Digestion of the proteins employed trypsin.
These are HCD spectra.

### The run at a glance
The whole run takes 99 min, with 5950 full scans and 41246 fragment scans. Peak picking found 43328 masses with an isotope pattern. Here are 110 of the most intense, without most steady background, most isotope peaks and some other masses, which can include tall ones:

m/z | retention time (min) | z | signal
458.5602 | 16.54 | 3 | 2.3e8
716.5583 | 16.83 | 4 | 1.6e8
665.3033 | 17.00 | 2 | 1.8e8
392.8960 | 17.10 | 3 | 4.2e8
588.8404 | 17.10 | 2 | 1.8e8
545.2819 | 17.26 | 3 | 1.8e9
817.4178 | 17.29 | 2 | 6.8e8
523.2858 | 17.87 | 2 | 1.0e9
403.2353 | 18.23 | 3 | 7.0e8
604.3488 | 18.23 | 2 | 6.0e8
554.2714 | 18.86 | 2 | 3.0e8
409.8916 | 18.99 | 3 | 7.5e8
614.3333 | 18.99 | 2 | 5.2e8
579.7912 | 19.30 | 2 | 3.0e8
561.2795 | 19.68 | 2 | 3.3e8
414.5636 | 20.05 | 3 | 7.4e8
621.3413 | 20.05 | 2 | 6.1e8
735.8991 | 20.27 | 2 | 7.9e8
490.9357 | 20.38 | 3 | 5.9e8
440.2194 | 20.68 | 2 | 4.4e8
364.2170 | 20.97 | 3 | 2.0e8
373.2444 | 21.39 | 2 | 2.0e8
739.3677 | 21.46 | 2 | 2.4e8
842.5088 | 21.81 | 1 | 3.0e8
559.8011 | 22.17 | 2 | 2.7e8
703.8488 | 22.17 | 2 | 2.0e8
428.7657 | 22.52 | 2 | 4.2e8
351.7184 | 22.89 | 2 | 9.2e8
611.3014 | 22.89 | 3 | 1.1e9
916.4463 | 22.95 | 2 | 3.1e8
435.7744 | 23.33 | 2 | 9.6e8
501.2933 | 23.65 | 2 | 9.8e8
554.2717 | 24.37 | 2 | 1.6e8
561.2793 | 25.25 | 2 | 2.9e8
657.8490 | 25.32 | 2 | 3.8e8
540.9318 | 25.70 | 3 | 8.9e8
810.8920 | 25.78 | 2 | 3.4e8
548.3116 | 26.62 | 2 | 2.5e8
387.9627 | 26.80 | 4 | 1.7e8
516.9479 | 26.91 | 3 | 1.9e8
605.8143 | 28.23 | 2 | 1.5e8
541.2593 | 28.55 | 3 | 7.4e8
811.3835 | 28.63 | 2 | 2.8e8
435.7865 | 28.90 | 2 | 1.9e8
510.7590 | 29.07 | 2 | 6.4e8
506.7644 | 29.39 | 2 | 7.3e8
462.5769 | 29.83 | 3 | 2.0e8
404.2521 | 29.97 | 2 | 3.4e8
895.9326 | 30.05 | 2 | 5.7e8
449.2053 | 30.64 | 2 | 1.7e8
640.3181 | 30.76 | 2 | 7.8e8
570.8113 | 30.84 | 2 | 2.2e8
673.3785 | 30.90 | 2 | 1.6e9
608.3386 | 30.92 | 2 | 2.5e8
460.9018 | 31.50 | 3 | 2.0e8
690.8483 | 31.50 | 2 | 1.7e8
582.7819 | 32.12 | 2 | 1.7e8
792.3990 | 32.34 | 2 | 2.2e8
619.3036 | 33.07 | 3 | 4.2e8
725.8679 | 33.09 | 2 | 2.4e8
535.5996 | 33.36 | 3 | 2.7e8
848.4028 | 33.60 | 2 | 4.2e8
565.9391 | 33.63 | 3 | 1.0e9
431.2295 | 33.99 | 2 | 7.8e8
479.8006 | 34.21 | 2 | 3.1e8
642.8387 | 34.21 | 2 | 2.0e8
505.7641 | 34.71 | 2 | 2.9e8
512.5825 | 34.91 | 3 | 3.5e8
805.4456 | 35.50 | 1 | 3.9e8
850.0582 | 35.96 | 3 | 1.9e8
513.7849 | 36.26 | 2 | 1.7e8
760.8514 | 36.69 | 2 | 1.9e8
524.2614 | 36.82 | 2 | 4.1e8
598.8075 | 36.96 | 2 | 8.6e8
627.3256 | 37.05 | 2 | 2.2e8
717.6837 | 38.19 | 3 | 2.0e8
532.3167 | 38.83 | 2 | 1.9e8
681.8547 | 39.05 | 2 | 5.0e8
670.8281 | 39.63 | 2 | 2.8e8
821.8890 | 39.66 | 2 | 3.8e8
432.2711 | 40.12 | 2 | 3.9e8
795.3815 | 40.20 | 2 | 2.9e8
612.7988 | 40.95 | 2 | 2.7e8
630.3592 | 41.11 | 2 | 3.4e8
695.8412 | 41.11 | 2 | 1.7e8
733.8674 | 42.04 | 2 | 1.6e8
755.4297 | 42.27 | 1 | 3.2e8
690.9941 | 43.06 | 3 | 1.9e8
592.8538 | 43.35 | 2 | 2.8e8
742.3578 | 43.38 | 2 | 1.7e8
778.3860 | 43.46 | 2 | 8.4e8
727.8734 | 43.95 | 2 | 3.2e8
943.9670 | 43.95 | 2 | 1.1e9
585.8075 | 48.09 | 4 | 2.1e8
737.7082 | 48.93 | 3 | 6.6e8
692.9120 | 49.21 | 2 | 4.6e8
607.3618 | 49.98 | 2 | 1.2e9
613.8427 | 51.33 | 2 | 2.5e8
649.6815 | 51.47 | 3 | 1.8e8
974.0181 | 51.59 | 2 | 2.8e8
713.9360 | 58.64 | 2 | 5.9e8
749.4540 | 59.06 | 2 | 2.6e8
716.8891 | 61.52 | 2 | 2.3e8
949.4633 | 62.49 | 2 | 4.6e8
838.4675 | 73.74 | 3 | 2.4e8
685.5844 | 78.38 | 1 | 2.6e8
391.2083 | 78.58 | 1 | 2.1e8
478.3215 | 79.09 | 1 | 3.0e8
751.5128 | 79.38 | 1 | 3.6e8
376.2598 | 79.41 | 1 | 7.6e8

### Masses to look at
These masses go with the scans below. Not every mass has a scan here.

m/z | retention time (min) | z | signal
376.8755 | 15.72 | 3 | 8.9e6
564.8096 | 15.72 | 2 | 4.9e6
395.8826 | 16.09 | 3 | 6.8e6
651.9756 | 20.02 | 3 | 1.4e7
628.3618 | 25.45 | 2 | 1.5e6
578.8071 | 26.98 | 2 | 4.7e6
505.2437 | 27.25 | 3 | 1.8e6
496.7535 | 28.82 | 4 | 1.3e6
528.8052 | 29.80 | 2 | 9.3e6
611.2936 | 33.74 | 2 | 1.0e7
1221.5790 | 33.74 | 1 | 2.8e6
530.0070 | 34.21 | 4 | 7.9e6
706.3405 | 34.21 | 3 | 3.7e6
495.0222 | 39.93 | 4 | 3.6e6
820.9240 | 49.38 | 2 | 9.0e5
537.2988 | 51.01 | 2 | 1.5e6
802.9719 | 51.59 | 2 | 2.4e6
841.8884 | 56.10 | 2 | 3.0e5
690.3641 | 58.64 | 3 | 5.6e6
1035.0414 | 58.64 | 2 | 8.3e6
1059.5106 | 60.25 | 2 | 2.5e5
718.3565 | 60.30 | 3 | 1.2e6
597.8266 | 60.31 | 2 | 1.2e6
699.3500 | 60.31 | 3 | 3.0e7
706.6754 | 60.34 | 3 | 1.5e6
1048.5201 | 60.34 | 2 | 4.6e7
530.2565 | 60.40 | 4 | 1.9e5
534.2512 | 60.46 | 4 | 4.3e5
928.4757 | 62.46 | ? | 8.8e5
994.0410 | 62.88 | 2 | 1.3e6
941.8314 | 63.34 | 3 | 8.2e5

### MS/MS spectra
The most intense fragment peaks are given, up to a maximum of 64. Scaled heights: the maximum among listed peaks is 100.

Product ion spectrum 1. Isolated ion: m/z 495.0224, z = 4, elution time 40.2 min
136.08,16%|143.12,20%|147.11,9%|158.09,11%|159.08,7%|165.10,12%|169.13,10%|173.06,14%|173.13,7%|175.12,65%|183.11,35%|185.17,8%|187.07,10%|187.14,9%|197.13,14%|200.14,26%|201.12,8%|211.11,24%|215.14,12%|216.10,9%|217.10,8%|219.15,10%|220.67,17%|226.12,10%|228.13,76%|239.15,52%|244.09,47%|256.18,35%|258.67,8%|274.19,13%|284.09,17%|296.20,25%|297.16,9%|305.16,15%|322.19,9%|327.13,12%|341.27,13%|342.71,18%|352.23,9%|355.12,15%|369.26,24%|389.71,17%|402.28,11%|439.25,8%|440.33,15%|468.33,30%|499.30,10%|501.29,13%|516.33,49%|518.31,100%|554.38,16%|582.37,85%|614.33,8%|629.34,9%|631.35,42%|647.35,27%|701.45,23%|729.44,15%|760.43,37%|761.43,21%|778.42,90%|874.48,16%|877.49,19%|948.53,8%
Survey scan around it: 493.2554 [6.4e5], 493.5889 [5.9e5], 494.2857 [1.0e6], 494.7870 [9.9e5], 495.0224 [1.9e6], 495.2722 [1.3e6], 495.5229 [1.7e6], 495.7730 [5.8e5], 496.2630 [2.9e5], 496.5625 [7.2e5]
Top hit: VRIVNFQGDAVFDNKVR 99%
Annotated peaks: y1-NH3 = 158.09; int DA-CO = 159.08; int GD = 173.06; y1 = 175.12; int DA = 187.07; b2-NH3 = 239.15; int GDA = 244.09; b2 = 256.18; y4++ = 258.67; y2 = 274.19; a3 = 341.27; b3-NH3 = 352.23; b3 = 369.26; y6++ = 389.71; y3 = 402.28; y7++ = 439.25; a4 = 440.33; b4 = 468.33; y4-NH3 = 499.30; y4 = 516.33; a5 = 554.38; b5 = 582.37; y5-NH3 = 614.33; y5 = 631.35; a6 = 701.45; b6 = 729.44; y6 = 778.42; y7 = 877.49; y8 = 948.53
Probable second peptide in the scan: LNIEPVFR, charge 2, m/z 494.29; its peaks: b2 = 228.13; y2 = 322.19; y4 = 518.31; y5 = 647.35; y6 = 760.43; y7 = 874.48

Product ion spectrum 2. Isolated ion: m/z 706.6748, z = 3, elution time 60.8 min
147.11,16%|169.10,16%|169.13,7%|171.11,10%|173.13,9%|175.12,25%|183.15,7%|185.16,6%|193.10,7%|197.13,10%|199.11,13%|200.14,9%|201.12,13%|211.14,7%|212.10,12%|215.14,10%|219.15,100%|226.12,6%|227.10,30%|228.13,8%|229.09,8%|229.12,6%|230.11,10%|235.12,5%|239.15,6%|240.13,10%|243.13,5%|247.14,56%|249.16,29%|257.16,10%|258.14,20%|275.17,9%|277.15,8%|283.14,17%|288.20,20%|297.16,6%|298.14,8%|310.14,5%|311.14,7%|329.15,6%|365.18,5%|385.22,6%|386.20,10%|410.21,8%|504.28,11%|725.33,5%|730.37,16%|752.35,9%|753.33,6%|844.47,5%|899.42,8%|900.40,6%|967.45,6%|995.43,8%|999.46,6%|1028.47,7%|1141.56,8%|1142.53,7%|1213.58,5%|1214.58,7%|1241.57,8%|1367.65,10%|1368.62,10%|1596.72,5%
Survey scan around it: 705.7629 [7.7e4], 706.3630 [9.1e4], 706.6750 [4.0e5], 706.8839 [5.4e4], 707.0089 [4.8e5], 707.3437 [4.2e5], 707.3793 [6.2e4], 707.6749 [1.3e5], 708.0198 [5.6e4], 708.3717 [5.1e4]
Top hit: VFYLGGNPEIEFPETQQK plus a sodium ion in place of a proton (+21.982 Da), site not determined 90%
Annotated peaks: y1 = 147.11; a2 = 219.15; int LGG = 228.13; int GGN = 229.09; b2 = 247.14; y2-H2O = 257.16; y2-NH3 = 258.14; y2 = 275.17; y3-H2O = 385.22; y3-NH3 = 386.20; b3 = 410.21; y4 = 504.28; y6 = 752.35; y7 = 899.42; y8 = 1028.47; y9 = 1141.56; y11 = 1367.65; b14-H2O = 1596.72

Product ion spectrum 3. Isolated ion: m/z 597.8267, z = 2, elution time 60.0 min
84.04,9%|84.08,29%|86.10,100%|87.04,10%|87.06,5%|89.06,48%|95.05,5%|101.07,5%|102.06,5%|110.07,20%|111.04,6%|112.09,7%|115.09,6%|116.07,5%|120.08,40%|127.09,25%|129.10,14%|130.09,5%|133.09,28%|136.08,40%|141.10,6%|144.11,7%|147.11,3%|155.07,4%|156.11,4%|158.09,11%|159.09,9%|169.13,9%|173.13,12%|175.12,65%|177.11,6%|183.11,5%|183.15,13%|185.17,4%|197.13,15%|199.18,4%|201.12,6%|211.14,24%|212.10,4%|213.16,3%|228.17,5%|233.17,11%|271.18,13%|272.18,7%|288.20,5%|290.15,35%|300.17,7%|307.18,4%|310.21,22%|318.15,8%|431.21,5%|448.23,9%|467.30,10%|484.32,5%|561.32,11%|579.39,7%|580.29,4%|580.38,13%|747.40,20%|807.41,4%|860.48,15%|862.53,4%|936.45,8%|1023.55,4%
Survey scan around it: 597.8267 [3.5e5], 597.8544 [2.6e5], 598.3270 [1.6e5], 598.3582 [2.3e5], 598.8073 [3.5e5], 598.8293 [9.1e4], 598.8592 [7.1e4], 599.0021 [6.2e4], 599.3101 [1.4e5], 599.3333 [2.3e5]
Top hit: no confident match

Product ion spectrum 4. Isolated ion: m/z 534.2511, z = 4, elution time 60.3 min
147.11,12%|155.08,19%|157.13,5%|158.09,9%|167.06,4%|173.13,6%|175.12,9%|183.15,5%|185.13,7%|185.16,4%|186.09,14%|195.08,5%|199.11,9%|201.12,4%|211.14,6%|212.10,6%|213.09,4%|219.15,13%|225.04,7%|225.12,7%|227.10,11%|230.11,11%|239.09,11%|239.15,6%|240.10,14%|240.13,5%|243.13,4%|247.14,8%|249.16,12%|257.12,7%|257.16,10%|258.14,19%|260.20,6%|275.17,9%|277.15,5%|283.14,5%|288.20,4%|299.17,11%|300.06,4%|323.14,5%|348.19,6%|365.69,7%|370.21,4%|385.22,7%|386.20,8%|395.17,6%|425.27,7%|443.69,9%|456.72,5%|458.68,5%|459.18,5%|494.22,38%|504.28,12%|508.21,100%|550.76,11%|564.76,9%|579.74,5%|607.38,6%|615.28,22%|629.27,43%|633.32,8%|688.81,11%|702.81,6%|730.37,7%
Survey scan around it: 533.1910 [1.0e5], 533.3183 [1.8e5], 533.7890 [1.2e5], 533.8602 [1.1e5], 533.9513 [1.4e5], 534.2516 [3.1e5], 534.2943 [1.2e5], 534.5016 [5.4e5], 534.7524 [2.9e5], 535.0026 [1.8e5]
Top hit: VFYLGGNPEIEFPETQQK with a calcium ion in place of two protons (+37.947 Da) (unlocalised) 40%; or none of these 60%
Annotated peaks: y1 = 147.11; a2 = 219.15; b2 = 247.14; y2-H2O = 257.16; y2-NH3 = 258.14; y2 = 275.17; y6++ = 365.69; y3-H2O = 385.22; y3-NH3 = 386.20; y4 = 504.28; y5 = 633.32; y6 = 730.37

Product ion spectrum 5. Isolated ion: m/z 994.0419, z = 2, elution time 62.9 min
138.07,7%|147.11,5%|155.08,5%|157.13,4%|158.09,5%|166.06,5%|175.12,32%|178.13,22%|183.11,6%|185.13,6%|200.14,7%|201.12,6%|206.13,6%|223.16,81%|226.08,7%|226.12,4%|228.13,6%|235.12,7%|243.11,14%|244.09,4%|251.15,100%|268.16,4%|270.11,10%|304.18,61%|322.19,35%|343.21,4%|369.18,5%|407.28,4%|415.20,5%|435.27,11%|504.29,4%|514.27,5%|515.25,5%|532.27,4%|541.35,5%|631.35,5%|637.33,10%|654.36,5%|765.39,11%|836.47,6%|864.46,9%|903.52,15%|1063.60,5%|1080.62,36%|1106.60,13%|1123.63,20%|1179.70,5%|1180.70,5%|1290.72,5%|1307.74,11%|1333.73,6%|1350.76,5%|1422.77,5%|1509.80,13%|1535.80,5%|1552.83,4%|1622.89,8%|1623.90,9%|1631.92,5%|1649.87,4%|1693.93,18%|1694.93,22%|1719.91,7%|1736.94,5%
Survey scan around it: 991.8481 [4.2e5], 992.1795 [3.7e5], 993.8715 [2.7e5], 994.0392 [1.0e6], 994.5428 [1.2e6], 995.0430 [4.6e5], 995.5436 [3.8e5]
Top hit: HLALSDQVPSFTVVFK(carb)R 30%; or none of these 70%
Annotated peaks: int LA-CO = 157.13; y1-NH3 = 158.09; y1 = 175.12; int LS-H2O = 183.11; int LA = 185.13; int QV-CO = 200.14; int LS = 201.12; a2 = 223.16; int QV = 228.13; int DQ = 244.09; b2 = 251.15; b3-H2O = 304.18; b3 = 322.19; a4 = 407.28; b4 = 435.27; b5-H2O = 504.29; int PSFTV = 532.27; int PSFTVV = 631.35; b6 = 637.33; b7 = 765.39; a8 = 836.47; b8 = 864.46; y9-NH3 = 1106.60; y9 = 1123.63; y11-NH3 = 1333.73; y11 = 1350.76; y15-NH3 = 1719.91; y15 = 1736.94

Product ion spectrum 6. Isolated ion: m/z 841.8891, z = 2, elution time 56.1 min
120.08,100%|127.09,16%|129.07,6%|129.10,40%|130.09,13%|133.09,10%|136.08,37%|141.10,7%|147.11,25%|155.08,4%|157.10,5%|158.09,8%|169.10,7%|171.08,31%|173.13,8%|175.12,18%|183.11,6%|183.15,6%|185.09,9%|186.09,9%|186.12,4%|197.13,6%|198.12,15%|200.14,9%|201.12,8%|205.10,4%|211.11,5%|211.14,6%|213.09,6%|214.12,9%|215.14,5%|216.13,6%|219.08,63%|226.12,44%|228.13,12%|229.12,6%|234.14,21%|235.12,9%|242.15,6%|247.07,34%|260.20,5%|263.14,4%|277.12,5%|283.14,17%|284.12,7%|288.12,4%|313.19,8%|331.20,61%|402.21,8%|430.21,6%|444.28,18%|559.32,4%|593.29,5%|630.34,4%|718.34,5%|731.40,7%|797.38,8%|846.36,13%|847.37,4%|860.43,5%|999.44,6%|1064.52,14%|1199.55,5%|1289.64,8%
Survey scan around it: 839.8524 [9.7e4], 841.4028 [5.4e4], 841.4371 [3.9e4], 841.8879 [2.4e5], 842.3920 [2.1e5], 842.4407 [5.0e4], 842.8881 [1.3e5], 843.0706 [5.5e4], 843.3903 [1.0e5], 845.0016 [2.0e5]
Top hit: DMFPQGFETADLPSK 99%
Annotated peaks: imm F = 120.08; y1-H2O = 129.10; y1-NH3 = 130.09; y1 = 147.11; int PS-CO = 157.10; int QG-CO = 158.09; int LP-CO = 183.15; int PS = 185.09; int QG = 186.09; int PQ-CO = 198.12; int DL-CO = 201.12; int GF = 205.10; int LP = 211.14; y2-H2O = 216.13; a2 = 219.08; int PQ = 226.12; int DL = 229.12; y2 = 234.14; b2 = 247.07; int FE = 277.12; int PQG = 283.14; int TAD = 288.12; y3-H2O = 313.19; y3 = 331.20; int FPQG = 430.21; y4 = 444.28; y6 = 630.34; y8 = 860.43; y10 = 1064.52; y12 = 1289.64

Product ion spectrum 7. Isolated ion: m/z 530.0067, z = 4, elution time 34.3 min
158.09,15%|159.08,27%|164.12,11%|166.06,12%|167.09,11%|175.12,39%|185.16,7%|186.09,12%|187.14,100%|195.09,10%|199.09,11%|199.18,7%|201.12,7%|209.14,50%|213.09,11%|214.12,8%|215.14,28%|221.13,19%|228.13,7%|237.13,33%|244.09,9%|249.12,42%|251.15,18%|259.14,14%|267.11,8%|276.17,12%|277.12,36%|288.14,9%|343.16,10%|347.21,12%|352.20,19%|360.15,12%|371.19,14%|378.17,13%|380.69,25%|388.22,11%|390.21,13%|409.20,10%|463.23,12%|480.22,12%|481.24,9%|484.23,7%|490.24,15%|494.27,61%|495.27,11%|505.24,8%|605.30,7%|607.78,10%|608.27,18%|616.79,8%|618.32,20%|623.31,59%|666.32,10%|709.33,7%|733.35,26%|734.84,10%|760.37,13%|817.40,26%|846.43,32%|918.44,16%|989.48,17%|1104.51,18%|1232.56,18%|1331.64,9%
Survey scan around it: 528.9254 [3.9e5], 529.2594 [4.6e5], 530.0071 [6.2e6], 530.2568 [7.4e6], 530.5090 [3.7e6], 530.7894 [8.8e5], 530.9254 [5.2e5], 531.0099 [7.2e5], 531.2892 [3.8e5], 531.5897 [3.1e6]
Top hit: GTFETIHVQDATGHEFATR 99%
Annotated peaks: y1-NH3 = 158.09; b2 = 159.08; y1 = 175.12; y2-NH3 = 259.14; y2 = 276.17; b3-H2O = 288.14; int VQD = 343.16; int TIH = 352.20; int TFE-H2O = 360.15; int TFE = 378.17; y6++ = 380.69; y7++ = 409.20; int HVQD = 480.22; int ETIH = 481.24; y13+++ = 490.24; y4 = 494.27; y5-H2O = 605.30; y11-H2O++ = 607.78; y11-NH3++ = 608.27; y11++ = 616.79; y5 = 623.31; y12++ = 666.32; y13++ = 734.84; y6 = 760.37; y7 = 817.40; y8 = 918.44; y9 = 989.48; y10 = 1104.51; y11 = 1232.56; y12 = 1331.64
Probable second peptide in the scan: TLLDIDNTR, charge 2, m/z 530.79; its peaks: b2 = 215.14; y3 = 390.21; y4 = 505.24; y5 = 618.32; y6 = 733.35; y7 = 846.43

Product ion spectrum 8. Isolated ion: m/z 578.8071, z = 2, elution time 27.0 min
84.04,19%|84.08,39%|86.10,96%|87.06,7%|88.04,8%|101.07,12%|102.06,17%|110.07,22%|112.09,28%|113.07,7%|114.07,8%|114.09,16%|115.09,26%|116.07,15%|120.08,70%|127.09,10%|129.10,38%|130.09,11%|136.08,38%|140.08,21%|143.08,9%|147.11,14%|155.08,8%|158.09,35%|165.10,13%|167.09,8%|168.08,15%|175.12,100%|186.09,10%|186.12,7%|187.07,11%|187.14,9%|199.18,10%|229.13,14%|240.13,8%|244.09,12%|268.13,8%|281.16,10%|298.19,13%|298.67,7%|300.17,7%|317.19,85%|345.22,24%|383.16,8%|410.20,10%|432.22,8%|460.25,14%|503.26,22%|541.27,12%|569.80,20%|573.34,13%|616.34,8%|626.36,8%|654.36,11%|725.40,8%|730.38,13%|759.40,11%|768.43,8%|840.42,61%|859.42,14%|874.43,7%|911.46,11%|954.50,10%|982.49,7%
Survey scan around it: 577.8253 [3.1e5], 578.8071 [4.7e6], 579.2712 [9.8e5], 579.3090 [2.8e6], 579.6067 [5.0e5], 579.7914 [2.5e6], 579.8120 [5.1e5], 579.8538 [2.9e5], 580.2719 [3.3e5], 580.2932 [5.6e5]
Top hit: (fo)-IRENIADAAR 80%; or none of these 20%
Annotated peaks: imm E-H2O = 84.04; imm L/I = 86.10; imm N = 87.06; imm D = 88.04; imm E = 102.06; imm R-NH3 = 112.09; a1 = 114.09; int AA-CO = 115.09; int AA = 143.08; y1-NH3 = 158.09; y1 = 175.12; int AD = 187.07; y2-NH3 = 229.13; int EN = 244.09; b2-NH3 = 281.16; b2 = 298.19; y3-NH3 = 300.17; y3 = 317.19; b3-NH3 = 410.20; y4 = 432.22; y5 = 503.26; b4 = 541.27; precursor-H2O++ = 569.80; y6 = 616.34; a5 = 626.36; b5 = 654.36; b6 = 725.40; y7 = 730.38; b7 = 840.42; y8 = 859.42; b8 = 911.46; a9 = 954.50; b9 = 982.49

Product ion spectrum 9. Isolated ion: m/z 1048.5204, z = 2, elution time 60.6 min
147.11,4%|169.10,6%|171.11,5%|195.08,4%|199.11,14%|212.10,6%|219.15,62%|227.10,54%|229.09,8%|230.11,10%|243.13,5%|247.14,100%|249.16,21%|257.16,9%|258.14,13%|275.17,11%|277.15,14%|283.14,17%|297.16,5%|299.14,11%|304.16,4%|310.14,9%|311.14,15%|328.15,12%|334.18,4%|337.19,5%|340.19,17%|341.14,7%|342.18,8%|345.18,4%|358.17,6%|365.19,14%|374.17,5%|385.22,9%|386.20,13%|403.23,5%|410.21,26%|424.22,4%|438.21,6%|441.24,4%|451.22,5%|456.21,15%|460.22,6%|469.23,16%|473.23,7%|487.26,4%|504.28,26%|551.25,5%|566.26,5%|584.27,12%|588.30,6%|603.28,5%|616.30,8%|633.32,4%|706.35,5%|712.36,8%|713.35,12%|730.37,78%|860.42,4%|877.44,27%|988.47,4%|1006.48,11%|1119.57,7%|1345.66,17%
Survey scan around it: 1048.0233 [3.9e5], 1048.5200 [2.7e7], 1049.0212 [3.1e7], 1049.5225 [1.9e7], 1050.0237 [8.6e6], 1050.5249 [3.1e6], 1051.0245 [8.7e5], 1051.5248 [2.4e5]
Relative to scan 2, this peptide measures about 21.98 Da lighter. Shared peaks include scan 2's b2, b3, y1, y2 and y4. Shifted by that mass: scan 2's y6 to 730.37, y7 to 877.44, y8 to 1006.48, y9 to 1119.57, y11 to 1345.66.
Top hit: VFYLGGNPEIEFPETQQK 99%
Annotated peaks: y1 = 147.11; int LG = 171.11; int PE-CO = 199.11; int NP = 212.10; a2 = 219.15; int PE = 227.10; int GGN = 229.09; int TQ = 230.11; int EI = 243.13; b2 = 247.14; int YL-CO = 249.16; y2-H2O = 257.16; y2-NH3 = 258.14; y2 = 275.17; int YL = 277.15; int FY-CO = 283.14; int PET-H2O = 310.14; int FY = 311.14; int PET = 328.15; int YLG = 334.18; int PEI = 340.19; int NPE = 341.14; int LGGN = 342.18; int TQQ = 358.17; int EFP = 374.17; y3-H2O = 385.22; y3-NH3 = 386.20; y3 = 403.23; b3 = 410.21; int FYL = 424.22; int PETQ = 456.21; int PEIE = 469.23; y4-NH3 = 487.26; y4 = 504.28; int PETQQ = 584.27; y5-NH3 = 616.30; y5 = 633.32; y6-H2O = 712.36; y6-NH3 = 713.35; y6 = 730.37; y7-NH3 = 860.42; y7 = 877.44; y8-H2O = 988.47; y8 = 1006.48; y9 = 1119.57; y11 = 1345.66

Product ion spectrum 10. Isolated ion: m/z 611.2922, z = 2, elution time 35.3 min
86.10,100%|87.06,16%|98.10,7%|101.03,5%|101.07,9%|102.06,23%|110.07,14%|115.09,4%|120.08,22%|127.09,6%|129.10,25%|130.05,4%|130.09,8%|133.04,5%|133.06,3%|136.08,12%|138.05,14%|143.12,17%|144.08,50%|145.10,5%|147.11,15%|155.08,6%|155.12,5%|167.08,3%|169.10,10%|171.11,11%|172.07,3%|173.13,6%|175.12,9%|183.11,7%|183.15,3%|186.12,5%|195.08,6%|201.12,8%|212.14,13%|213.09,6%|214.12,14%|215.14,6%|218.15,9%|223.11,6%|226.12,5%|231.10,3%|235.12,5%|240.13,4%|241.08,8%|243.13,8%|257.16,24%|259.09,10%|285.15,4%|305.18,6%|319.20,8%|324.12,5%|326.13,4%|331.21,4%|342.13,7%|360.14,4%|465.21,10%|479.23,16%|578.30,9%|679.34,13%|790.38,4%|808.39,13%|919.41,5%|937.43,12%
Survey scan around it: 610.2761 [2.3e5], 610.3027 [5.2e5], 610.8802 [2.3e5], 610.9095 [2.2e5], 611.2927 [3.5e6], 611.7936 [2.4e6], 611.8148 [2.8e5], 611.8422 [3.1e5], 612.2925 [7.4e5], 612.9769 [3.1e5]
Top hit: NGLEETIC(cam)SAK 99%
Annotated peaks: imm L/I = 86.10; a1 = 87.06; imm E = 102.06; y1-H2O = 129.10; y1-NH3 = 130.09; imm C(cam) = 133.04; int GL-CO = 143.12; a2 = 144.08; y1 = 147.11; int GL = 171.11; b2 = 172.07; y2-NH3 = 201.12; int ET-H2O = 213.09; int TI = 215.14; y2 = 218.15; int ET = 231.10; int EE-H2O = 241.08; int LE = 243.13; a3 = 257.16; int EE = 259.09; b3 = 285.15; y3 = 305.18; int EET-H2O = 342.13; int EET = 360.14; y4 = 465.21; y5 = 578.30; y6 = 679.34; y7-H2O = 790.38; y7 = 808.39; y8-H2O = 919.41; y8 = 937.43

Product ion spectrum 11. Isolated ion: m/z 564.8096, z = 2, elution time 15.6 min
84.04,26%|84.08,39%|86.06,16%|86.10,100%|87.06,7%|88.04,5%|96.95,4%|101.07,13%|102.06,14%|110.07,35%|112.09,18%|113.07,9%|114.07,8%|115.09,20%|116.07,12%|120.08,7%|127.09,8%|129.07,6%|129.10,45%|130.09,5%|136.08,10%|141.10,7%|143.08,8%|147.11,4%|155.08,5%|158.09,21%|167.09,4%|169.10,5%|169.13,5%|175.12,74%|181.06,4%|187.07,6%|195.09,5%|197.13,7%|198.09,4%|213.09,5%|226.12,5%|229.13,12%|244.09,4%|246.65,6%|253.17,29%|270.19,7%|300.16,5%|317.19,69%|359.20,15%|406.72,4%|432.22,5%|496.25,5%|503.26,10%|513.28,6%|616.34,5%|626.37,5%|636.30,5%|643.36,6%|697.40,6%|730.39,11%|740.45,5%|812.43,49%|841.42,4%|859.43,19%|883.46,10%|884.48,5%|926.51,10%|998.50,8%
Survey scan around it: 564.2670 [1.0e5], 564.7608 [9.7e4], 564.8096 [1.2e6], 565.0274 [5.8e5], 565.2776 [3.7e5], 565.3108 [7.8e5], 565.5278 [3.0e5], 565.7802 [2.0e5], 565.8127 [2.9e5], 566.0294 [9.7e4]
Top hit: IRENIADAAR 99%
Annotated peaks: imm E-H2O = 84.04; imm L/I = 86.10; imm N = 87.06; imm D = 88.04; imm E = 102.06; imm R-NH3 = 112.09; int AA-CO = 115.09; int AA = 143.08; y1-NH3 = 158.09; y1 = 175.12; int AD = 187.07; y2-NH3 = 229.13; int EN = 244.09; b2-NH3 = 253.17; b2 = 270.19; y3-NH3 = 300.16; y3 = 317.19; b7++ = 406.72; y4 = 432.22; b4-NH3 = 496.25; y5 = 503.26; b4 = 513.28; y6 = 616.34; b5 = 626.37; b6 = 697.40; y7 = 730.39; b7 = 812.43; y8-H2O = 841.42; y8 = 859.43; b8 = 883.46; y9-NH3 = 998.50

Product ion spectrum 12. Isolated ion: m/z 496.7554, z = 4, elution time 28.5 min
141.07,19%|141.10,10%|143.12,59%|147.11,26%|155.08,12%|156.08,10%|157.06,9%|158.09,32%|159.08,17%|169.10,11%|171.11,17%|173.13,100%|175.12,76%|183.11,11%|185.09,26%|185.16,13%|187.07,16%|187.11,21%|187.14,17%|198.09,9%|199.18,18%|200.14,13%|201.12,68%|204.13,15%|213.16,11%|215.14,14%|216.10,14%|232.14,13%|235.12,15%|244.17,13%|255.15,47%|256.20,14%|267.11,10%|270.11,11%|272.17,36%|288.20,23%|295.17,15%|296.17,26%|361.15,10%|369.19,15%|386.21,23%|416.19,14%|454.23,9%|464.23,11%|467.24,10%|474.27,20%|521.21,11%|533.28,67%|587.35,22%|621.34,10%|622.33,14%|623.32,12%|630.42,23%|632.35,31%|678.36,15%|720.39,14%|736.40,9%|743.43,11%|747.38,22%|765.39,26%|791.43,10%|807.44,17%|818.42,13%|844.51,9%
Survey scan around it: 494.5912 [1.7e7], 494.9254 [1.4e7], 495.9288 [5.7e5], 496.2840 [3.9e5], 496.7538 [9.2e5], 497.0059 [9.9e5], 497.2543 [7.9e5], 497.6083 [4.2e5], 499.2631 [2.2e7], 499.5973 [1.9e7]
Top hit: KLHEDLAGSSQADVFNPR 90%
Annotated peaks: y1-NH3 = 158.09; y1 = 175.12; int AGS-H2O = 198.09; int AGS = 216.10; y2-NH3 = 255.15; y2 = 272.17; y3-NH3 = 369.19; y3 = 386.21; b9-H2O++ = 467.24; y4 = 533.28; b5 = 623.32; y5 = 632.35; b6 = 736.40; y6 = 747.38; b7 = 807.44; y7 = 818.42

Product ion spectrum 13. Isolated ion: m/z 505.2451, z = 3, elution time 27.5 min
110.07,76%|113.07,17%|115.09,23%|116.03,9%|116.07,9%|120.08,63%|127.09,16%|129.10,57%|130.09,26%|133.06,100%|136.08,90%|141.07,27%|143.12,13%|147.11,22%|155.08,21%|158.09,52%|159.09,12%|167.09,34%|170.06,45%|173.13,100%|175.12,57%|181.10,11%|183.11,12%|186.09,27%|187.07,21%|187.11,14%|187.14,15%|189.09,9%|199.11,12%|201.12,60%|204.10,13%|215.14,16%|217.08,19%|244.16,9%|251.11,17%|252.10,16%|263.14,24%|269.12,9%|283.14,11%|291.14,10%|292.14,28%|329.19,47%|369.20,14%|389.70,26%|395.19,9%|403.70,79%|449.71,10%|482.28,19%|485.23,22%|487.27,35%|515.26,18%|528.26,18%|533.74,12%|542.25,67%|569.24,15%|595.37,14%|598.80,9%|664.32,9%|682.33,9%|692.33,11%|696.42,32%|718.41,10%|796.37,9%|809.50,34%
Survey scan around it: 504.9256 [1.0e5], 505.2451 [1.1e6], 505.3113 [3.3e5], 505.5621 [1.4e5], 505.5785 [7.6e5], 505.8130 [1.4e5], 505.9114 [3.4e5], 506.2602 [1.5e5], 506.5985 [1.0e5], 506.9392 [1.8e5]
Top hit: VSSVDFSPK(cam)SM(ox)EK 15%; or VSSVD(cam)FSPKSM(ox)EK 10%; or none of these 75%
Annotated peaks for the first candidate: imm F = 120.08; y1-H2O = 129.10; y1-NH3 = 130.09; y1 = 147.11; b2 = 187.11; y11++ = 664.32

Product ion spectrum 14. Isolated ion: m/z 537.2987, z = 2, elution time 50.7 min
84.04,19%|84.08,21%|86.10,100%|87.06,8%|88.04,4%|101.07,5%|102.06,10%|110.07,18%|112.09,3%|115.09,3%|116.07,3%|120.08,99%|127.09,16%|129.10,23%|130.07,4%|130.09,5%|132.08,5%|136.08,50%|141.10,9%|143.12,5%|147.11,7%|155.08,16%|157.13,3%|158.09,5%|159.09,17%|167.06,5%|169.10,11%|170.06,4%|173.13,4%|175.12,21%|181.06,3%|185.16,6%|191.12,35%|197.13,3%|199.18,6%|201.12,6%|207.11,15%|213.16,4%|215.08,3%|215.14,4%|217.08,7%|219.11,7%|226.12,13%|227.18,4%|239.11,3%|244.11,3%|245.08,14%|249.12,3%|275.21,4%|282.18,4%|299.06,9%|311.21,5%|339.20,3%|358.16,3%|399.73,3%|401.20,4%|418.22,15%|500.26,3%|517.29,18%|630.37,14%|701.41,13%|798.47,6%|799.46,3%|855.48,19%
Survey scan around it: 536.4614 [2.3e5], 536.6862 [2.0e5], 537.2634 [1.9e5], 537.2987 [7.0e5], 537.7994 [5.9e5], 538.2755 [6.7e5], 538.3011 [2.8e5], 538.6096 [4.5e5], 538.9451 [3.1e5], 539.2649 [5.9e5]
Top hit: AFGPALVGWR 99%
Annotated peaks: imm L/I = 86.10; imm R-NH3 = 112.09; imm F = 120.08; int GP-CO = 127.09; int PA-CO = 141.10; int GP = 155.08; y1-NH3 = 158.09; imm W = 159.09; int PA = 169.10; y1 = 175.12; int LV-CO = 185.16; a2 = 191.12; int LV = 213.16; b2 = 219.11; int GPA = 226.12; int GW = 244.11; int PAL = 282.18; int GPAL = 339.20; y7++ = 399.73; y3-NH3 = 401.20; y3 = 418.22; y4-NH3 = 500.26; y4 = 517.29; y5 = 630.37; y6 = 701.41; y7 = 798.47; y8 = 855.48

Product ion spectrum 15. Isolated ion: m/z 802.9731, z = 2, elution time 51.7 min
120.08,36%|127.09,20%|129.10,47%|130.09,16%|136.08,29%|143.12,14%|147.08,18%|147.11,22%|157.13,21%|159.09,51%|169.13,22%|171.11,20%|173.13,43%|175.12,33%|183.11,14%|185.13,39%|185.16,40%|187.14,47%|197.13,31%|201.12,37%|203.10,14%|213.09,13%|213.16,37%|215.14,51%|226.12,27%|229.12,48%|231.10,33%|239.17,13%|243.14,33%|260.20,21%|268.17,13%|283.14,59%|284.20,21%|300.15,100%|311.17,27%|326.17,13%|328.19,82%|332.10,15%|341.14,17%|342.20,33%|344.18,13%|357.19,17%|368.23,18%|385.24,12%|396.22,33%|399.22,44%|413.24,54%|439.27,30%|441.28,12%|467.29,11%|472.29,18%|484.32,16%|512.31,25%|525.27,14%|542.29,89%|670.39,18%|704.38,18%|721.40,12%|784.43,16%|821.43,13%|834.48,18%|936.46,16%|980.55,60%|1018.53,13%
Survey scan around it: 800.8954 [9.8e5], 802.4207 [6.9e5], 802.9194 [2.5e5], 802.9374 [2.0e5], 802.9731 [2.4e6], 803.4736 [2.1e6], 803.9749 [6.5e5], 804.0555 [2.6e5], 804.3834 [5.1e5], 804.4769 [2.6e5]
Top hit: VLDLAIPVNKPGQLQ 99%
Annotated peaks: y1 = 147.08; a2 = 185.16; b2 = 213.16; y2-NH3 = 243.14; int PGQ = 283.14; int DLA = 300.15; int PVN = 311.17; b3 = 328.19; int LDL = 342.20; int LDLA = 413.24; int PVNK = 439.27; b4 = 441.28; b5 = 512.31; y5-NH3 = 525.27; y5 = 542.29; y6 = 670.39; y7 = 784.43; y9 = 980.55

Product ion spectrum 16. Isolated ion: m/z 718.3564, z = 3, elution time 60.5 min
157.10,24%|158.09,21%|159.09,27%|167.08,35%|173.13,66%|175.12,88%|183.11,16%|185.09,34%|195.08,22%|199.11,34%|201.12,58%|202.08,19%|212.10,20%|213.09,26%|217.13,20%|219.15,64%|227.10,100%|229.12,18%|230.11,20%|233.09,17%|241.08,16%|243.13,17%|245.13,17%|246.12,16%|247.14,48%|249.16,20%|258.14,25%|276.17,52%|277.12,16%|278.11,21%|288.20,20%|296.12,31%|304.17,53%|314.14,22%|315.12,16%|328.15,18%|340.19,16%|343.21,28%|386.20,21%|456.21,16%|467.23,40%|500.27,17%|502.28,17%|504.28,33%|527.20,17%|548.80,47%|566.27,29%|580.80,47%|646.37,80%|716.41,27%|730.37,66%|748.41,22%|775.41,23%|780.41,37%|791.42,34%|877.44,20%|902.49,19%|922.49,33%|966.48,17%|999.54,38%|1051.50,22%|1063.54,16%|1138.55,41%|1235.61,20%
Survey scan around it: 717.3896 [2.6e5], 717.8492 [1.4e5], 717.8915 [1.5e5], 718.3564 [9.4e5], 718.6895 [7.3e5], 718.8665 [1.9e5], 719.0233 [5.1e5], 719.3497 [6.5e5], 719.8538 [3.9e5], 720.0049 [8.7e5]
Top hit: (cam)-VFYLGGNPEIEFPETQQK 40%; or none of these 60%
Annotated peaks: b1 = 157.10; y2-NH3 = 258.14; a2 = 276.17; b2 = 304.17; y3-NH3 = 386.20; b3 = 467.23; y4 = 504.28; y6 = 730.37; y7 = 877.44

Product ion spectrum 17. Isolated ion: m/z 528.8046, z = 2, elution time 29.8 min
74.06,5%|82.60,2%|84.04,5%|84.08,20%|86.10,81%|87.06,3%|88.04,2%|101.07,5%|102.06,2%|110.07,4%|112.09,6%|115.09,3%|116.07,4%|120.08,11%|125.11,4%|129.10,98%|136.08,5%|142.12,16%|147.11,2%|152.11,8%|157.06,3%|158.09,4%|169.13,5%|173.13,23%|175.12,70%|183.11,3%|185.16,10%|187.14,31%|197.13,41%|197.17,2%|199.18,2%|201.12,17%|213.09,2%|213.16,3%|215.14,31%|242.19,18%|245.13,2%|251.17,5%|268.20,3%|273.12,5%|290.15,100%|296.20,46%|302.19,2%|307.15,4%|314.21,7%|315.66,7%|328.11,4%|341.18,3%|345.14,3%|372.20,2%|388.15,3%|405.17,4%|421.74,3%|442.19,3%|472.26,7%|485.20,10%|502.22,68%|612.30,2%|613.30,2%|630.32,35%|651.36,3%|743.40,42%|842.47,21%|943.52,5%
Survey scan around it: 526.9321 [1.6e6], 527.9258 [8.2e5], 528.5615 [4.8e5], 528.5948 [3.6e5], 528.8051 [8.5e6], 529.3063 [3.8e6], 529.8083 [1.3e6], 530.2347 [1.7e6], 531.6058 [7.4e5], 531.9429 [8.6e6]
Top hit: LTVLKPDDR 99%
Annotated peaks: imm T = 74.06; imm K-NH3 = 84.08; imm L/I = 86.10; imm D = 88.04; imm R-NH3 = 112.09; y1-NH3 = 158.09; int TV-CO = 173.13; y1 = 175.12; int TV-H2O = 183.11; int VL-CO = 185.16; a2 = 187.14; b2-H2O = 197.13; int TV = 201.12; int PD = 213.09; int VL = 213.16; b2 = 215.14; int LK = 242.19; y2-NH3 = 273.12; y2 = 290.15; b3-H2O = 296.20; y5-NH3++ = 307.15; b3 = 314.21; y5++ = 315.66; int PDD = 328.11; int KPD = 341.18; y6++ = 372.20; y3-NH3 = 388.15; y3 = 405.17; y7++ = 421.74; y8++ = 472.26; y4-NH3 = 485.20; y4 = 502.22; y5-H2O = 612.30; y5-NH3 = 613.30; y5 = 630.32; y6 = 743.40; y7 = 842.47; y8 = 943.52

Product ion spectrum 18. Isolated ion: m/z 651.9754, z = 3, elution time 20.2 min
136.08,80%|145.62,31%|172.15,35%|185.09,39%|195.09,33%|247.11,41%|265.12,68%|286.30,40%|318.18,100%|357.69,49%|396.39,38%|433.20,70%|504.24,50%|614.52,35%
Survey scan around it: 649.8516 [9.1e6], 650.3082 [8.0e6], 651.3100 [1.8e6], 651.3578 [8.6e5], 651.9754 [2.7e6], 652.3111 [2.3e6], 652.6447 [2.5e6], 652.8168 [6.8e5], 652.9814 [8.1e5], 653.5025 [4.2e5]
Top hit: EYM(ox)TGPTHGIHPLAN(deam)GGGK 50%; or none of these 50%
Annotated peaks: imm Y = 136.08; int HG = 195.09; a2 = 265.12; y4 = 318.18; y8++ = 357.69; y5 = 433.20; y6 = 504.24

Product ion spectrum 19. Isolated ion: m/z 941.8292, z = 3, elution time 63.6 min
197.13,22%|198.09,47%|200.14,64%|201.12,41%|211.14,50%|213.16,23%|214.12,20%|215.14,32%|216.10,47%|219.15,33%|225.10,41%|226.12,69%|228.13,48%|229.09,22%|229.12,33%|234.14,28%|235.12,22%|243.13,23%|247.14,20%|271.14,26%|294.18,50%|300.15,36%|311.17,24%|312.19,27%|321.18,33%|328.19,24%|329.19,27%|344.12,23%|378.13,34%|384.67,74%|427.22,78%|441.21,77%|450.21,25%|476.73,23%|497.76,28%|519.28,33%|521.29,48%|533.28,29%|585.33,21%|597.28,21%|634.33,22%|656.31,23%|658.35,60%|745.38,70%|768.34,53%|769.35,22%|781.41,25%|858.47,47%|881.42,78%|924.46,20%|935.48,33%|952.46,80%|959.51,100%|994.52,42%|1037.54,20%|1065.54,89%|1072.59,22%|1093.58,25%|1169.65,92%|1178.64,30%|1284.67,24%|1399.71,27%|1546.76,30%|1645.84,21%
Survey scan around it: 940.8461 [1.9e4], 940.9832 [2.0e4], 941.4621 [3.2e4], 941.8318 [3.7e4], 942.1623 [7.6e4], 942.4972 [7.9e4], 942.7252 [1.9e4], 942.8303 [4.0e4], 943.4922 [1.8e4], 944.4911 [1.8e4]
Top hit: LAPQSHFGNIIVFDDPITLSHSLSSK 99%
Annotated peaks: y2 = 234.14; int PIT-H2O = 294.18; int PIT = 312.19; y3 = 321.18; int FDD = 378.13; int DPIT = 427.22; int PQSH = 450.21; b9++ = 476.73; y5 = 521.29; b10++ = 533.28; y11++ = 585.33; b6 = 634.33; y6 = 658.35; y7 = 745.38; y8 = 858.47; b17-NH3++ = 924.46; b9 = 952.46; y9 = 959.51; b10 = 1065.54; y10 = 1072.59; y11 = 1169.65; b11 = 1178.64; y12 = 1284.67; y13 = 1399.71; y14 = 1546.76; y15 = 1645.84

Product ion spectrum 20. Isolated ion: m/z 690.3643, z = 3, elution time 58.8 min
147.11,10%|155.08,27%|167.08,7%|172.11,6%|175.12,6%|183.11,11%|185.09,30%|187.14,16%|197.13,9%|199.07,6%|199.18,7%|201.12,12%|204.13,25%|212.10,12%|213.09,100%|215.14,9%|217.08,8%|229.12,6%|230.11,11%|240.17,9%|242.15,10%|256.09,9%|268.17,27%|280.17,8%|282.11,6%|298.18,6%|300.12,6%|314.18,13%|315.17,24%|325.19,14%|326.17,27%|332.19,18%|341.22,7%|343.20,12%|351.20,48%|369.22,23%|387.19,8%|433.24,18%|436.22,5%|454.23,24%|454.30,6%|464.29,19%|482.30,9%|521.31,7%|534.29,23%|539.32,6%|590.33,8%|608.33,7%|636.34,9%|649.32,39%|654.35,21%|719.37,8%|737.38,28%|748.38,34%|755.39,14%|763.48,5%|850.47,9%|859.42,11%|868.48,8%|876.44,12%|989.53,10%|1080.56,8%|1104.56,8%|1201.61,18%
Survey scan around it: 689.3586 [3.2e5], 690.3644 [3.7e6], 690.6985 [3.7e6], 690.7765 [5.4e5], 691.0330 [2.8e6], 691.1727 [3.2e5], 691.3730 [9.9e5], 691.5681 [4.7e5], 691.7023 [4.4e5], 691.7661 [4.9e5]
Top hit: PGLTIGDTIPDLQVDTTQGK 99%
Annotated peaks: y1 = 147.11; b2 = 155.08; int PD-CO = 185.09; int LT-CO = 187.14; int LT-H2O = 197.13; int DT-H2O = 199.07; int DL-CO = 201.12; y2 = 204.13; int TQ-H2O = 212.10; int PD = 213.09; int LT = 215.14; int DT = 217.08; int DL = 229.12; int TQ = 230.11; a3 = 240.17; int LQ = 242.15; b3 = 268.17; y3-H2O = 314.18; y3-NH3 = 315.17; int IPD = 326.17; y3 = 332.19; a4 = 341.22; b4-H2O = 351.20; b4 = 369.22; int TIGD = 387.19; y4 = 433.24; int PDLQ = 454.23; a5 = 454.30; b5-H2O = 464.29; b5 = 482.30; b6-H2O = 521.31; y5 = 534.29; b6 = 539.32; b7-H2O = 636.34; y6 = 649.32; b7 = 654.35; b8-H2O = 737.38; y7 = 748.38; b8 = 755.39; b9-H2O = 850.47; y8-NH3 = 859.42; b9 = 868.48; y8 = 876.44; y9 = 989.53; b11 = 1080.56; y10 = 1104.56; y11 = 1201.61

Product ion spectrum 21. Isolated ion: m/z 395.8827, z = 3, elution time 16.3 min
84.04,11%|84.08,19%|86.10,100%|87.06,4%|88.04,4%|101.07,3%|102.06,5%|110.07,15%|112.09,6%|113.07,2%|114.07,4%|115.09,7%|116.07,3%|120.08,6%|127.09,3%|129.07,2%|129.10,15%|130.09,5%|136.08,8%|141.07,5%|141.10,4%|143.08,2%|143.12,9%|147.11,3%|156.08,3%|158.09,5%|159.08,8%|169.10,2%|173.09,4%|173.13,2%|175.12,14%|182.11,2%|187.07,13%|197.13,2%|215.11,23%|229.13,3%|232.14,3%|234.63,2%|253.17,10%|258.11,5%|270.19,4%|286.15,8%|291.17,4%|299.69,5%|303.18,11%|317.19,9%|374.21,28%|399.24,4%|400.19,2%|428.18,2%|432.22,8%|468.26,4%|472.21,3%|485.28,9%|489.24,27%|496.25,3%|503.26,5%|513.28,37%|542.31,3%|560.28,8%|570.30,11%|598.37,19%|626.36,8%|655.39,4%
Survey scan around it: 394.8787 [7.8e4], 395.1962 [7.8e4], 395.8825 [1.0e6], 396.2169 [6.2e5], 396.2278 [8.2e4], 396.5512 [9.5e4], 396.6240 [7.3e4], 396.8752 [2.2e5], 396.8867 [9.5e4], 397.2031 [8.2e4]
Top hit: not identified

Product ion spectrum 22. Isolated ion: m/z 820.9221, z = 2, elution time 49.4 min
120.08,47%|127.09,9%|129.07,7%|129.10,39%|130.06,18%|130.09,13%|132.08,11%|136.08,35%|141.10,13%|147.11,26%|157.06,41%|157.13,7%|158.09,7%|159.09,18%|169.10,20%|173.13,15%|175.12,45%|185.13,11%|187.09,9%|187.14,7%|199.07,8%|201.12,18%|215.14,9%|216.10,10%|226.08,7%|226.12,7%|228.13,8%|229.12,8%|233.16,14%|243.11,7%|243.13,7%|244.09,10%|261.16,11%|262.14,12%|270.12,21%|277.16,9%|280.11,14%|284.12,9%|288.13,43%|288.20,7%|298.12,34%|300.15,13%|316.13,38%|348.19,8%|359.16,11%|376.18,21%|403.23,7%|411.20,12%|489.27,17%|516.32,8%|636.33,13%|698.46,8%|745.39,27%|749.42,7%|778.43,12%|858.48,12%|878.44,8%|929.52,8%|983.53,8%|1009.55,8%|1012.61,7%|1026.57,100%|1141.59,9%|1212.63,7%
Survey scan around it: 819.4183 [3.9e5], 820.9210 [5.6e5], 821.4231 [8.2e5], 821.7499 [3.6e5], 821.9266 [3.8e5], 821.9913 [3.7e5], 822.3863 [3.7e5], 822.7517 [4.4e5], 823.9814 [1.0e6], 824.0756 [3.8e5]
Top hit: EWLADPAIGNNATLR 99%
Annotated peaks: y1-NH3 = 158.09; imm W = 159.09; y1 = 175.12; int ADP = 284.12; a2 = 288.13; y2 = 288.20; b2-H2O = 298.12; int LAD = 300.15; b2 = 316.13; b3-H2O = 411.20; y7 = 745.39; y8 = 858.48; b8-H2O = 878.44; y9 = 929.52; y10-NH3 = 1009.55; y10 = 1026.57; y11 = 1141.59; y12 = 1212.63

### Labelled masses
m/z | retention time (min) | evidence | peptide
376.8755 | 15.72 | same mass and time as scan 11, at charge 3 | IRENIADAAR
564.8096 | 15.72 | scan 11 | IRENIADAAR
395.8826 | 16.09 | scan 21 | unassigned
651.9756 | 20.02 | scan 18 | EYM(ox)TGPTHGIHPLAN(deam)GGGK (uncertain)
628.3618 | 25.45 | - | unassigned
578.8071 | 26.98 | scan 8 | (fo)-IRENIADAAR (uncertain)
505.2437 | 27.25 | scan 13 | VSSVDFSPK(cam)SM(ox)EK (only a guess)
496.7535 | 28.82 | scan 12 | KLHEDLAGSSQADVFNPR
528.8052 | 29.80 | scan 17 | LTVLKPDDR
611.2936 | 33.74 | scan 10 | NGLEETIC(cam)SAK
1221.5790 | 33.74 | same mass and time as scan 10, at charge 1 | NGLEETIC(cam)SAK
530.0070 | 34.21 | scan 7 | GTFETIHVQDATGHEFATR
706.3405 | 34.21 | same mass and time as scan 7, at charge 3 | GTFETIHVQDATGHEFATR
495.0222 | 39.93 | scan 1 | VRIVNFQGDAVFDNKVR
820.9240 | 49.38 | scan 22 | EWLADPAIGNNATLR
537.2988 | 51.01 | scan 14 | AFGPALVGWR
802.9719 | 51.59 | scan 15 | VLDLAIPVNKPGQLQ
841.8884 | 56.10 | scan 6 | DMFPQGFETADLPSK
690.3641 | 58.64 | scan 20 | PGLTIGDTIPDLQVDTTQGK
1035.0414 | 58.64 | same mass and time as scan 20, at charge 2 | PGLTIGDTIPDLQVDTTQGK
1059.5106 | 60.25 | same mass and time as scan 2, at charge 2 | VFYLGGNPEIEFPETQQK with a sodium ion in place of a proton (+21.982 Da); the site is not settled
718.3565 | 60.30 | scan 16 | (cam)-VFYLGGNPEIEFPETQQK (only a guess)
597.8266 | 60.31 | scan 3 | unassigned
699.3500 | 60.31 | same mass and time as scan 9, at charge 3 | VFYLGGNPEIEFPETQQK
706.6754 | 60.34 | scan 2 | VFYLGGNPEIEFPETQQK plus a sodium ion in place of a proton (+21.982 Da), site not determined
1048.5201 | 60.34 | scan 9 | VFYLGGNPEIEFPETQQK
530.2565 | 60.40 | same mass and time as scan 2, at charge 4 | VFYLGGNPEIEFPETQQK + a sodium ion in place of a proton (+21.982 Da) (site open)
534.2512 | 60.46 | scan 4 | VFYLGGNPEIEFPETQQK with a calcium ion in place of two protons (+37.947 Da) (unlocalised) (only a guess)
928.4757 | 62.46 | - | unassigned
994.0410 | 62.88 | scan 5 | HLALSDQVPSFTVVFK(carb)R (only a guess)
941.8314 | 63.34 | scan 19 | LAPQSHFGNIIVFDDPITLSHSLSSK